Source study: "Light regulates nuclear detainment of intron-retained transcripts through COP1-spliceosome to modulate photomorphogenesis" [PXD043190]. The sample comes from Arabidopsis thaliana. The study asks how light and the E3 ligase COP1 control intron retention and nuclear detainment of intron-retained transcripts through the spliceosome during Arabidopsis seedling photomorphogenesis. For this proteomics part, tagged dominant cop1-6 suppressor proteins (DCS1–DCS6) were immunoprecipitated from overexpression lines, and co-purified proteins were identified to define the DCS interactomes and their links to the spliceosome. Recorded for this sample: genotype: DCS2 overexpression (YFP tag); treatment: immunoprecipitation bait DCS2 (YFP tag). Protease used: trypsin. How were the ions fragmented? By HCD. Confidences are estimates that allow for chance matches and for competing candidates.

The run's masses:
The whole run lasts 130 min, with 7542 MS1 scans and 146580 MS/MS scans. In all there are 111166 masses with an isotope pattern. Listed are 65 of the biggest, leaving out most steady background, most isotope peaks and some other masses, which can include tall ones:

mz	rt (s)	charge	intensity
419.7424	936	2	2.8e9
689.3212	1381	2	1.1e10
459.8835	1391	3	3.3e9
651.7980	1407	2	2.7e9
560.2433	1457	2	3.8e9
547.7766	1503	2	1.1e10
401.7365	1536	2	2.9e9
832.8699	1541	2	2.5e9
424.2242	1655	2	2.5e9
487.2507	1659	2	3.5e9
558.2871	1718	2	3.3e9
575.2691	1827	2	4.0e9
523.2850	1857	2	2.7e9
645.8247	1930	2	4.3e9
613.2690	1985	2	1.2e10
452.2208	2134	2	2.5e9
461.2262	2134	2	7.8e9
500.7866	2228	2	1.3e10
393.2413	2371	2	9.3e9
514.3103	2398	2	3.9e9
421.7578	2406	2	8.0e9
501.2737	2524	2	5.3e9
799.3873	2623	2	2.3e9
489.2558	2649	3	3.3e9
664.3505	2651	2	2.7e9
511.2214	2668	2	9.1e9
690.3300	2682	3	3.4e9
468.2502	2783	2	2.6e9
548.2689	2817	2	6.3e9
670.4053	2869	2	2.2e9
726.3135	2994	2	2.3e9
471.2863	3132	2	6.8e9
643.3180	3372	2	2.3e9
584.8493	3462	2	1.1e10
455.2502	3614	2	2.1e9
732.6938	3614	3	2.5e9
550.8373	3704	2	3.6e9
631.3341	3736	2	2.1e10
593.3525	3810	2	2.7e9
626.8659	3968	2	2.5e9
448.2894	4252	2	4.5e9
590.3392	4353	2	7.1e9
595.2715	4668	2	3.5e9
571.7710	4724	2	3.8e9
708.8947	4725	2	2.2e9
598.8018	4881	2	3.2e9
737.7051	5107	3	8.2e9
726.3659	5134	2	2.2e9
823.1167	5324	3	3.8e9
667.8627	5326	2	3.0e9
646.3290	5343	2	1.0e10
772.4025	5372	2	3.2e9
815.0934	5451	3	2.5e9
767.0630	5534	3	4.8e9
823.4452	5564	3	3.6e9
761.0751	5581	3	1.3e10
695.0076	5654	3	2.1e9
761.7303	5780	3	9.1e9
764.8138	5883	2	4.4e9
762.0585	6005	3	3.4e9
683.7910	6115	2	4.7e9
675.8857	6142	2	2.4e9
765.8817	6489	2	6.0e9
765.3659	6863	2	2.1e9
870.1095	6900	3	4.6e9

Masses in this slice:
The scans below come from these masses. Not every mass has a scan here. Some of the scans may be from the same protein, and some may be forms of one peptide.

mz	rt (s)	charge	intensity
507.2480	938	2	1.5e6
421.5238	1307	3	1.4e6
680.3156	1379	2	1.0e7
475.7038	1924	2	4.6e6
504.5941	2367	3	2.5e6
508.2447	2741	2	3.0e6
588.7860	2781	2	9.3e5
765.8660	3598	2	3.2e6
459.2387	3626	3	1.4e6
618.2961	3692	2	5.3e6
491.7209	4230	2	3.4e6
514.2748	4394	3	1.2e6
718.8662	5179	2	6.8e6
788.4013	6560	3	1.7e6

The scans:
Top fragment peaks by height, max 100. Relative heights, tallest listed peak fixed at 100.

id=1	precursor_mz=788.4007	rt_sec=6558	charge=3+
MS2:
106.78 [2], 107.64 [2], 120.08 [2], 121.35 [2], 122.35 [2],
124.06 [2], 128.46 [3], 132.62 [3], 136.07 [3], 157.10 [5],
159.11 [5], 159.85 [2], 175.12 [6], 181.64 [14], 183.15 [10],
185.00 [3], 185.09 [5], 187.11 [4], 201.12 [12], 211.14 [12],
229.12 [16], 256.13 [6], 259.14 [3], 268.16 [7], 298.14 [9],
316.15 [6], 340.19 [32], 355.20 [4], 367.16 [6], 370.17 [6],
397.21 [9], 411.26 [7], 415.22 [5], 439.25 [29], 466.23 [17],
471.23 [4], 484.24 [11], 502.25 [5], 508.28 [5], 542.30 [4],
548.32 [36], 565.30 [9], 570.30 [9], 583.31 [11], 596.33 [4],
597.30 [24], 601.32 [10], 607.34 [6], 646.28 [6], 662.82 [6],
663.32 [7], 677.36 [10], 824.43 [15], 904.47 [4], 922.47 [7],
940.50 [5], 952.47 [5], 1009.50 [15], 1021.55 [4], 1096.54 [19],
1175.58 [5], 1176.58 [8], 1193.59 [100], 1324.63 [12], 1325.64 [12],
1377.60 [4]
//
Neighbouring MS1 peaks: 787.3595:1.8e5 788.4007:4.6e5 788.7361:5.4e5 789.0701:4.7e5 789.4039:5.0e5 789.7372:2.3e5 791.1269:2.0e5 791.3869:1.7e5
Plausible peptides:
1. VESVSVPLEVMPSGQFEPLYR [near certain]
Peak labels: 120.08 imm(F); 136.07 imm(Y); 157.10 internal-PS-28; 159.11 internal-SV-28; 175.12 y1; 183.15 internal-PL-28; 185.09 internal-PS; 187.11 internal-SV; 201.12 a2; 211.14 internal-PL; 229.12 b2; 298.14 b3-18; 316.15 b3; 340.19 internal-PLE; 370.17 internal-PSGQ; 397.21 b4-18; 415.22 b4; 439.25 internal-VPLE; 484.24 b5-18; 502.25 b5; 548.32 y4; 570.30 internal-PLEVM; 583.31 b6-18; 597.30 y10^2; 601.32 b6; 646.28 internal-PSGQFE; 662.82 y11^2; 663.32 y11^2 isotope; 677.36 y5; 824.43 y6; 940.50 b9; 1009.50 y8; 1021.55 b10-18; 1096.54 y9; 1175.58 y10-18; 1176.58 y10-18 isotope; 1193.59 y10; 1324.63 y11; 1325.64 y11 isotope

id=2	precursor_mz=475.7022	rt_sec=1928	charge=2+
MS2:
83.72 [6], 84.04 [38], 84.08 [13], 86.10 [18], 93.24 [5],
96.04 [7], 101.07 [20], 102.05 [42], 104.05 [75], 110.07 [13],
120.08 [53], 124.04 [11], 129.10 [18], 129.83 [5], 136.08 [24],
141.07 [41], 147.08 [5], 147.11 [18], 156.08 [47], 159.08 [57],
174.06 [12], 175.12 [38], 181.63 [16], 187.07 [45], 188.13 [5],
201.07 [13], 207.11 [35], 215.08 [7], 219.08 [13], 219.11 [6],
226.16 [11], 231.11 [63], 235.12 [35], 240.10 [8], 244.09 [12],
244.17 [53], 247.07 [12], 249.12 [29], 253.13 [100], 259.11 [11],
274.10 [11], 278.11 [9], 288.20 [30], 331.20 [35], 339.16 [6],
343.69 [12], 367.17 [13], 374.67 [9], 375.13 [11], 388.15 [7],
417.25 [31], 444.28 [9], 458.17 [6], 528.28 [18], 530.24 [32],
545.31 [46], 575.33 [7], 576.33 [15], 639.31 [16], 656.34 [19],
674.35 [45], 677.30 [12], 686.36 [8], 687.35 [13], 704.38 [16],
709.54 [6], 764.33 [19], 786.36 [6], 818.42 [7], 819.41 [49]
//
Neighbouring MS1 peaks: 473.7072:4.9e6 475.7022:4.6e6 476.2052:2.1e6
Plausible peptides:
1. GESFYNPH [near certain]
Peak labels: 84.04 imm(E-18); 102.05 imm(E); 110.07 imm(H); 120.08 imm(F); 136.08 imm(Y); 156.08 y1; 159.08 a2; 187.07 b2; 235.12 y2-18; 253.13 y2; 274.10 b3; 339.16 y5^2; 367.17 y3; 530.24 y4; 677.30 y5; 764.33 y6

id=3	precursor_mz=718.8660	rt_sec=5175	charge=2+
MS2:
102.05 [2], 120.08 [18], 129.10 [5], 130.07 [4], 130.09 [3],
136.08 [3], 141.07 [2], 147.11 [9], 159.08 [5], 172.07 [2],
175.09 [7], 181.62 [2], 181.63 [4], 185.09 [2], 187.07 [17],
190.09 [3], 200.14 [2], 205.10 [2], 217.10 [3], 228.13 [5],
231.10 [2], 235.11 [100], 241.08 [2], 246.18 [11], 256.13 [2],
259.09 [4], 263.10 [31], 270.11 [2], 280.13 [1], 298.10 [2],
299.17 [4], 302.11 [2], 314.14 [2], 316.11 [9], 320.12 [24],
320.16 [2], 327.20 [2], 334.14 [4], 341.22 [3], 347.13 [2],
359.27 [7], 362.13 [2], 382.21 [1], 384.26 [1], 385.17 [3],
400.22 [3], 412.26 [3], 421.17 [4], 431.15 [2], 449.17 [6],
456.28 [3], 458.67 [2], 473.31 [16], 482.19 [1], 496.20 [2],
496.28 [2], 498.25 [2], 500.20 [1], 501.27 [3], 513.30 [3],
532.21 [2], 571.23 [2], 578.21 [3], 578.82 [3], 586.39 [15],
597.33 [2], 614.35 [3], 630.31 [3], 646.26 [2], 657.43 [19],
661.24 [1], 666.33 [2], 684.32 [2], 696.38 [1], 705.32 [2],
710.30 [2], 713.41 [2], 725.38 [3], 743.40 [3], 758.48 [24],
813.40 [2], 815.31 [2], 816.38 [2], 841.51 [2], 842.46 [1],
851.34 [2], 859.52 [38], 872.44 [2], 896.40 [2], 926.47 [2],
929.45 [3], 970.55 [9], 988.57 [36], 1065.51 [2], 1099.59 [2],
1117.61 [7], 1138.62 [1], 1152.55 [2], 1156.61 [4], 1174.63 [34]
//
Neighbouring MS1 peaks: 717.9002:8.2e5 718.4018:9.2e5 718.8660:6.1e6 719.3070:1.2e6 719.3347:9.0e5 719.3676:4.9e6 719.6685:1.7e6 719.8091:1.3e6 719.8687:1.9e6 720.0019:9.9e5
Plausible peptides:
1. DFGEETTALNIVK [near certain]
Peak labels: 102.05 imm(E); 120.08 imm(F); 129.10 y1-18; 130.09 y1-17; 147.11 y1; 159.08 internal-GE-28; 187.07 internal-GE; 200.14 internal-LN-28; 205.10 internal-FG; 228.13 internal-LN; 231.10 internal-ET; 235.11 a2; 241.08 internal-EE-18; 246.18 y2; 259.09 internal-EE; 263.10 b2; 298.10 internal-GEE-18; 299.17 internal-ALN; 316.11 internal-GEE; 320.12 b3; 327.20 internal-NIV; 334.14 internal-FGE; 341.22 internal-LNI; 359.27 y3; 400.22 internal-TALN; 412.26 internal-ALNI; 421.17 a4; 431.15 b4-18; 449.17 b4; 456.28 y4-17; 473.31 y4; 578.21 b5; 578.82 y11-18^2; 586.39 y5; 657.43 y6; 661.24 b6-18; 758.48 y7; 841.51 y8-18; 851.34 b8; 859.52 y8; 970.55 y9-18; 988.57 y9; 1099.59 y10-18; 1117.61 y10; 1156.61 y11-18; 1174.63 y11

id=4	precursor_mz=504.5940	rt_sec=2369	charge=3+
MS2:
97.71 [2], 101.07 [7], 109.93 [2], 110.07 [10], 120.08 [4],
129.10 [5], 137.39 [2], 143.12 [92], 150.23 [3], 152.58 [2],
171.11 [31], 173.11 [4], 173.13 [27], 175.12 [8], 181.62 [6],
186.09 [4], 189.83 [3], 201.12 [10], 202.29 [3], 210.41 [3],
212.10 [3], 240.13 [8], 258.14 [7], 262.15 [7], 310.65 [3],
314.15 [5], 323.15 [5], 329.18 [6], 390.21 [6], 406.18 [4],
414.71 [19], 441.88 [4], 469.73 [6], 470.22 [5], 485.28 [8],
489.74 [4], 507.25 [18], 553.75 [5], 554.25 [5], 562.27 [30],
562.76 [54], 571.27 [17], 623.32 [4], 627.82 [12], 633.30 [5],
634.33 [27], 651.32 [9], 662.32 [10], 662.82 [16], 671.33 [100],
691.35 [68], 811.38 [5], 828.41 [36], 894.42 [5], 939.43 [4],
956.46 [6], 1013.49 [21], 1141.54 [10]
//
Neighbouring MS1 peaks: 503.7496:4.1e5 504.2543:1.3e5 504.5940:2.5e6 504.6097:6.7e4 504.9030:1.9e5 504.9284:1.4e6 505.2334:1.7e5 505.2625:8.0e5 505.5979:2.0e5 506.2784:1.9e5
Plausible peptides:
1. AVSLQGQHGPFQSR [near certain]
Peak labels: 101.07 imm(Q); 110.07 imm(H); 120.08 imm(F); 143.12 a2; 171.11 b2; 173.13 internal-SL-28; 175.12 y1; 186.09 internal-QG; 201.12 internal-SL; 240.13 b3-18; 258.14 b3; 262.15 y2; 314.15 internal-QGQ; 323.15 internal-GQH; 329.18 internal-SLQ; 390.21 y3; 414.71 y7^2; 469.73 y8-18^2; 470.22 y8-17^2; 507.25 y9^2; 562.27 y10-18^2; 562.76 y10-17^2; 571.27 y10^2; 627.82 y11^2; 634.33 y5; 662.32 y12-18^2; 662.82 y12-17^2; 671.33 y12^2; 691.35 y6; 811.38 y7-17; 828.41 y7; 939.43 y8-17; 956.46 y8; 1013.49 y9; 1141.54 y10

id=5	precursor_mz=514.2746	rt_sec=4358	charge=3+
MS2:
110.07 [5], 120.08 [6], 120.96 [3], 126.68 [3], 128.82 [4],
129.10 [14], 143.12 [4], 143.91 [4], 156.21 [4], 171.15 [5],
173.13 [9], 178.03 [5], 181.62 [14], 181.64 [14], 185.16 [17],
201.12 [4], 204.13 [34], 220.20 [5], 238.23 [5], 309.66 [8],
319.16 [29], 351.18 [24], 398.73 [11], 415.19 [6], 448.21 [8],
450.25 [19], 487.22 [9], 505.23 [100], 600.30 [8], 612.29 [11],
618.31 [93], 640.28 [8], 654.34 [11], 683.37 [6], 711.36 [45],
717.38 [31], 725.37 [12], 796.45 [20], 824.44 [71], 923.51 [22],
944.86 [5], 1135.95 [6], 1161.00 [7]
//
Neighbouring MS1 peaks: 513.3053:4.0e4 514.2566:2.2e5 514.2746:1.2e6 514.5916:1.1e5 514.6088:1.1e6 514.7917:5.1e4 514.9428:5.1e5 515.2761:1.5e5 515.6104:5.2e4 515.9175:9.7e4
Plausible peptides:
1. VNHVGFGLVLGEDGK [near certain]
Peak labels: 110.07 imm(H); 120.08 imm(F); 129.10 y1-18; 204.13 y2; 309.66 y6^2; 319.16 y3; 351.18 b3; 448.21 y4; 450.25 b4; 487.22 y5-18; 505.23 y5; 600.30 y6-18; 618.31 y6; 654.34 b6; 683.37 a7; 711.36 b7; 717.38 y7; 796.45 a8; 824.44 b8; 923.51 b9

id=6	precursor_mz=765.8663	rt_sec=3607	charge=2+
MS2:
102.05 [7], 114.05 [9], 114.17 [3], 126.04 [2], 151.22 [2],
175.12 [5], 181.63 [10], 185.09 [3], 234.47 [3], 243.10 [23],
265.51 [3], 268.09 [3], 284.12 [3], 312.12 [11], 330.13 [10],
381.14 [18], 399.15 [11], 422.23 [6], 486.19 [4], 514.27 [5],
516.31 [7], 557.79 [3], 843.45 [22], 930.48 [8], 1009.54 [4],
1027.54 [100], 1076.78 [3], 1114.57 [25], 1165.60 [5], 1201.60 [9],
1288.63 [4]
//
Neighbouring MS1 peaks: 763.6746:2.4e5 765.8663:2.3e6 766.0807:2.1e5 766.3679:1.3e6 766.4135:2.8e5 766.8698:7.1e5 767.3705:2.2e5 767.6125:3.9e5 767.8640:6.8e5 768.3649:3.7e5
Plausible peptides:
1. [Acetyl]-AESSSPSPTEEIVR [near certain]
Peak labels: 102.05 imm(E); 114.05 b1; 175.12 y1; 185.09 internal-SP; 243.10 b2; 312.12 b3-18; 330.13 b3; 399.15 b4-18; 422.23 y7^2; 486.19 b5-18; 514.27 y9^2; 516.31 y4; 557.79 y10^2; 843.45 y7; 930.48 y8; 1009.54 y9-18; 1027.54 y9; 1114.57 y10; 1201.60 y11; 1288.63 y12

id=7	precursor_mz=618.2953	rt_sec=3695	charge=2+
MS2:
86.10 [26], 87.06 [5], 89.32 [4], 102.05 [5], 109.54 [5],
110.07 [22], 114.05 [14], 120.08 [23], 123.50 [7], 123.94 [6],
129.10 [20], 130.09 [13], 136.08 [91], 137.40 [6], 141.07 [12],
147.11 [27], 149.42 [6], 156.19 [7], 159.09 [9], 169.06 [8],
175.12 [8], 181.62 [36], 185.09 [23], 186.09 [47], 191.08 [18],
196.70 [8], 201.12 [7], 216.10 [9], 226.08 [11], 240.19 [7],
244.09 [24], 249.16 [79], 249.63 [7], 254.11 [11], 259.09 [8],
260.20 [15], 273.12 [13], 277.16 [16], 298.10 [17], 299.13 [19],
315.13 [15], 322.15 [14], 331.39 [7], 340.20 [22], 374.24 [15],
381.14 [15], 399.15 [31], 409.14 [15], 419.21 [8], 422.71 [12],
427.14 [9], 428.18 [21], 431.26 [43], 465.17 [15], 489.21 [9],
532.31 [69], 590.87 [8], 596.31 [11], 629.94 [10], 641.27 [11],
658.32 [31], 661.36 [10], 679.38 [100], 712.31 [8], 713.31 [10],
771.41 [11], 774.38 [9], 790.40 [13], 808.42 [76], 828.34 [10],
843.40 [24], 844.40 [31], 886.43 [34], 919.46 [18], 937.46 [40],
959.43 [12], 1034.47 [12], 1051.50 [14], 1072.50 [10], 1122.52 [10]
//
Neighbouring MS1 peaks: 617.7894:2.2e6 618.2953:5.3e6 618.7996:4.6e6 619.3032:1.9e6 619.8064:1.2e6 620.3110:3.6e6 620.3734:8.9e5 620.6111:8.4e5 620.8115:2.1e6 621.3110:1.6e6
Plausible peptides:
1. [Acetyl]-AANEEFTGNLK [near certain]
Peak labels: 86.10 imm(L/I); 87.06 imm(N); 102.05 imm(E); 114.05 b1; 120.08 imm(F); 129.10 y1-18; 130.09 y1-17; 147.11 y1; 185.09 b2; 186.09 internal-AN; 216.10 internal-NE-28; 226.08 internal-NE-18; 244.09 internal-NE; 259.09 internal-EE; 260.20 y2; 273.12 internal-TGN; 299.13 b3; 315.13 internal-ANE; 340.20 y6^2; 374.24 y3; 428.18 b4; 431.26 y4; 532.31 y5; 661.36 y6-18; 679.38 y6; 790.40 y7-18; 808.42 y7; 919.46 y8-18; 937.46 y8; 1034.47 y9-17; 1051.50 y9

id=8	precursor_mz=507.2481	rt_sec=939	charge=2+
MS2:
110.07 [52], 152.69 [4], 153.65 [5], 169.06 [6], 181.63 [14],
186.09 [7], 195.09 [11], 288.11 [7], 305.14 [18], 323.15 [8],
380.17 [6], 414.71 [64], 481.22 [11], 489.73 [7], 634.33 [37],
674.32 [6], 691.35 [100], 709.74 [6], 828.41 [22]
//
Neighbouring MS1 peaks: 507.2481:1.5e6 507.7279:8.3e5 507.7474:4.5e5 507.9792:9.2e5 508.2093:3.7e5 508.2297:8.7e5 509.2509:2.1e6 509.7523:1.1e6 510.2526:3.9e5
Relative to scan 4, the neutral mass is about 498.28 Da lighter. Recurring here: that scan's y5, y6, y7 and y7^2.
Plausible peptides:
1. GQHGPFQSR [likely]
Peak labels: 110.07 imm(H); 169.06 b2-17; 186.09 b2; 195.09 internal-HG; 305.14 b3-18; 323.15 b3; 380.17 b4; 414.71 y7^2; 634.33 y5; 674.32 y6-17; 691.35 y6; 828.41 y7

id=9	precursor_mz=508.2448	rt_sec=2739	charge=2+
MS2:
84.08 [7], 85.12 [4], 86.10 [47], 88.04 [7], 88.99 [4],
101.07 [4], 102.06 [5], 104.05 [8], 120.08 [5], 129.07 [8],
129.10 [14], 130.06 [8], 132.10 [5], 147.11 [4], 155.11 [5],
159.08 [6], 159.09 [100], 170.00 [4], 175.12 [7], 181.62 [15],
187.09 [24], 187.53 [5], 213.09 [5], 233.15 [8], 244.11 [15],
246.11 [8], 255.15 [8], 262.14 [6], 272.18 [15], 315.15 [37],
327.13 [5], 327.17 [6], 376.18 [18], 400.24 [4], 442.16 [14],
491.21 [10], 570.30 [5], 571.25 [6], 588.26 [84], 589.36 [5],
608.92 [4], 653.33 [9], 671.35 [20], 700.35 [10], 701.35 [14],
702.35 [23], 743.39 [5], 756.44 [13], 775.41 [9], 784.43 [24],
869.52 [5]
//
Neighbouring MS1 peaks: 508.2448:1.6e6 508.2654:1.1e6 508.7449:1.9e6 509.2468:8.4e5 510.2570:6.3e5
Plausible peptides:
1. AGWLPDNDK [near certain]
Peak labels: 84.08 imm(K-17); 86.10 imm(L/I); 88.04 imm(D); 101.07 a2; 129.07 b2; 129.10 y1-18; 147.11 y1; 159.09 imm(W); 213.09 internal-PD; 244.11 internal-GW; 246.11 y4^2; 262.14 y2; 315.15 b3; 327.13 internal-PDN; 376.18 y3; 442.16 internal-PDND; 491.21 y4; 588.26 y5; 701.35 y6

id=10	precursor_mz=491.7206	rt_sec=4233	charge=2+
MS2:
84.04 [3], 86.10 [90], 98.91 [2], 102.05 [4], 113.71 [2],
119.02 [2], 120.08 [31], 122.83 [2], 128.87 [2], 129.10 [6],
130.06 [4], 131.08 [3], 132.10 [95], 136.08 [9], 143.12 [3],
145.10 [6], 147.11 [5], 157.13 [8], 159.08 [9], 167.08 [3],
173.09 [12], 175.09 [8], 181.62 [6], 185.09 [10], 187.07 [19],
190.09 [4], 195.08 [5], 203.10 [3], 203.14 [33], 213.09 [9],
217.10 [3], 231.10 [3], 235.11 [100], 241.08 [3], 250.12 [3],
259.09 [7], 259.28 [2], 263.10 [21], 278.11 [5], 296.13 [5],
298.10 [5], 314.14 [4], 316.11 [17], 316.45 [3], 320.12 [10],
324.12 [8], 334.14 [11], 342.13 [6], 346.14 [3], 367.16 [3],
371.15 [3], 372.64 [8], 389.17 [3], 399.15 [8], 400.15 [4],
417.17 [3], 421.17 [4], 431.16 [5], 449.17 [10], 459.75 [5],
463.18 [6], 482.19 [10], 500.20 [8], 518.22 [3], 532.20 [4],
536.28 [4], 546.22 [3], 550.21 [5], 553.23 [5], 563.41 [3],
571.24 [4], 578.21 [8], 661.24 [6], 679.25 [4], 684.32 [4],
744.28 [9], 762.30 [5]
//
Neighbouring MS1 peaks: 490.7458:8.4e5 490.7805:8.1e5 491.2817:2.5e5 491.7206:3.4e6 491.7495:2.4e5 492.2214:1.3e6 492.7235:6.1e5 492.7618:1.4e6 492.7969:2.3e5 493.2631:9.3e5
Compared with scan 3, the neutral mass is about 454.29 Da lighter. The peaks in common include that scan's b2, b3, b4 and b5. Shifted by that mass: scan 3's y5 to 132.10 (y1 here), y6 to 203.14 (y2 here).
Plausible peptides:
1. DFGEETTAL [near certain]
Peak labels: 84.04 imm(E-18); 86.10 imm(L/I); 102.05 imm(E); 120.08 imm(F); 132.10 y1; 145.10 internal-TA-28; 159.08 internal-GE-28; 173.09 internal-TA; 185.09 internal-TT-18; 187.07 internal-GE; 203.10 internal-TT; 203.14 y2; 213.09 internal-ET-18; 231.10 internal-ET; 235.11 a2; 241.08 internal-EE-18; 259.09 internal-EE; 263.10 b2; 298.10 internal-GEE-18; 316.11 internal-GEE; 320.12 b3; 334.14 internal-FGE; 421.17 a4; 431.16 b4-18; 449.17 b4; 463.18 internal-FGEE; 550.21 a5; 578.21 b5; 661.24 b6-18; 762.30 b7-18

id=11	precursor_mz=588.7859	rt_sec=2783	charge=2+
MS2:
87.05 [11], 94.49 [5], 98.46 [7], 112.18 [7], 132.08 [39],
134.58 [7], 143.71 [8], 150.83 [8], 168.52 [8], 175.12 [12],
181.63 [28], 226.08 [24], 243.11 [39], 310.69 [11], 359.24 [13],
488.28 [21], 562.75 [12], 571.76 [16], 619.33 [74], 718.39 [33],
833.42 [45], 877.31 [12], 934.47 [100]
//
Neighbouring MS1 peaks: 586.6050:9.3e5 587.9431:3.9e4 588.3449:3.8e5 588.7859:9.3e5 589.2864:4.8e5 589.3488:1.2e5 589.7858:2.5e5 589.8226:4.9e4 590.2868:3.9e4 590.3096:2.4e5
Plausible peptides:
1. NQTDVMEIAR [near certain]
Peak labels: 87.05 a1; 175.12 y1; 226.08 b2-17; 243.11 b2; 359.24 y3; 488.28 y4; 619.33 y5; 718.39 y6; 833.42 y7; 934.47 y8

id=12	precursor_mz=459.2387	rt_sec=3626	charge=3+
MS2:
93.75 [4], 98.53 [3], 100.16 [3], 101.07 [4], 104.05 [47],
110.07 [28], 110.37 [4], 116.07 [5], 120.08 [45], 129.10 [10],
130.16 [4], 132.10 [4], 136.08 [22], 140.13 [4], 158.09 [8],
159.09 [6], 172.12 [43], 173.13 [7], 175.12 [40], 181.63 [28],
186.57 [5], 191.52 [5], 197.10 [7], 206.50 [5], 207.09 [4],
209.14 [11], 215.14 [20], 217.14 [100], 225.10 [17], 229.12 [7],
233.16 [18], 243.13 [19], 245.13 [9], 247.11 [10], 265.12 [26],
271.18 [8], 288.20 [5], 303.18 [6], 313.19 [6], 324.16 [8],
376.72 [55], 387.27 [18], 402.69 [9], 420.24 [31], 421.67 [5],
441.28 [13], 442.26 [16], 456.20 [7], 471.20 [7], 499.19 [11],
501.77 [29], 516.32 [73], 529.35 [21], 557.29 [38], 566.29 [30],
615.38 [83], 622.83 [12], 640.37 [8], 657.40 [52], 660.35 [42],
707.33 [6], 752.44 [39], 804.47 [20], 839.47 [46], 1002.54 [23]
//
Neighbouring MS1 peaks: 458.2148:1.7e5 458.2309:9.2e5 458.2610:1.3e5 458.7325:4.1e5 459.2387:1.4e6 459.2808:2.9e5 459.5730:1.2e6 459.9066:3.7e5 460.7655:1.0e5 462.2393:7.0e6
Plausible peptides:
1. MLEYSHVEVLR [near certain]
Peak labels: 104.05 imm(M); 110.07 imm(H); 136.08 imm(Y); 158.09 y1-17; 175.12 y1; 197.10 internal-SH-28; 207.09 internal-SH-18; 215.14 internal-LE-28; 217.14 a2; 225.10 internal-SH; 229.12 internal-VE; 243.13 internal-LE; 245.13 b2; 271.18 y2-17; 288.20 y2; 376.72 y6^2; 387.27 y3; 420.24 y7^2; 501.77 y8^2; 516.32 y4; 557.29 y9-18^2; 566.29 y9^2; 615.38 y5; 622.83 y10^2; 752.44 y6; 839.47 y7; 1002.54 y8

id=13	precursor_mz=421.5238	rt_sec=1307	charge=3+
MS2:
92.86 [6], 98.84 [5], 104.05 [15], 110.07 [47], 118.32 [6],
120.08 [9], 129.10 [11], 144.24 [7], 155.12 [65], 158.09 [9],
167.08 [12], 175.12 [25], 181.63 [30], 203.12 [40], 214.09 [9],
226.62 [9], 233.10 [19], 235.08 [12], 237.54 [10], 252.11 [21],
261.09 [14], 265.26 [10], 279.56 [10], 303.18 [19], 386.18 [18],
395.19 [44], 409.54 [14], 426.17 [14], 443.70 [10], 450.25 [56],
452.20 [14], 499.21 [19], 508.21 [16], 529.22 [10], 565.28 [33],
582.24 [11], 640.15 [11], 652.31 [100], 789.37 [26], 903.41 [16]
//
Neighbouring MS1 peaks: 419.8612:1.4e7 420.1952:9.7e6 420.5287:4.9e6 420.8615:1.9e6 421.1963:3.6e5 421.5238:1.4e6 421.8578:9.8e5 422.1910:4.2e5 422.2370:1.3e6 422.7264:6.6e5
Plausible peptides:
1. VMENHSDFAGR [near certain]
Peak labels: 104.05 imm(M); 110.07 imm(H); 120.08 imm(F); 158.09 y1-17; 175.12 y1; 203.12 a2; 233.10 internal-ME-28; 252.11 internal-NH; 261.09 internal-ME; 303.18 y3; 386.18 y7-18^2; 395.19 y7^2; 443.70 y8-17^2; 450.25 y4; 452.20 y8^2; 508.21 y9-17^2; 565.28 y5; 582.24 y10^2; 652.31 y6; 789.37 y7; 903.41 y8

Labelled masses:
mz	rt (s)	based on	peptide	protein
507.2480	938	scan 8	GQHGPFQSR (uncertain)	AT2S2 (or a close relative), if the peptide is right
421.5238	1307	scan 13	VMENHSDFAGR	PRMT13
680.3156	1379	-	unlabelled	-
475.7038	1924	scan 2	GESFYNPH	EMB1027
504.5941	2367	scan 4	AVSLQGQHGPFQSR	AT2S2 (or a close relative)
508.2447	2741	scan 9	AGWLPDNDK	EMB1027
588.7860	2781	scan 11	NQTDVMEIAR	hypothetical protein (A0A7G2DVX9)
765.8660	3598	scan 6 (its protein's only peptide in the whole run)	[Acetyl]-AESSSPSPTEEIVR	PEX22 (rests on one peptide)
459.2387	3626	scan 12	MLEYSHVEVLR	EMB1027
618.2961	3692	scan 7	[Acetyl]-AANEEFTGNLK	EMB1027
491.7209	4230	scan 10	DFGEETTAL	RPS12C (or a close relative)
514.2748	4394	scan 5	VNHVGFGLVLGEDGK	EMB1027
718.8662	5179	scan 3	DFGEETTALNIVK	RPS12C
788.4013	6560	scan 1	VESVSVPLEVMPSGQFEPLYR	CYP37

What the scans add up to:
- Scans 2, 5, 7, 9 and 12: 5 peptides of Arginine--tRNA ligase, chloroplastic/mitochondrial (EMB1027, O23247). These scans cover residues 54-64, 213-223, 324-331, 416-424 and 429-443 of its 642 residues.
- Scans 3 and 10: 2 peptides of Small ribosomal subunit protein eS12y (RPS12C, Q9SKZ3). These scans cover residues 126-138 of its 144 residues. 1 of the peptides could also come from a close relative.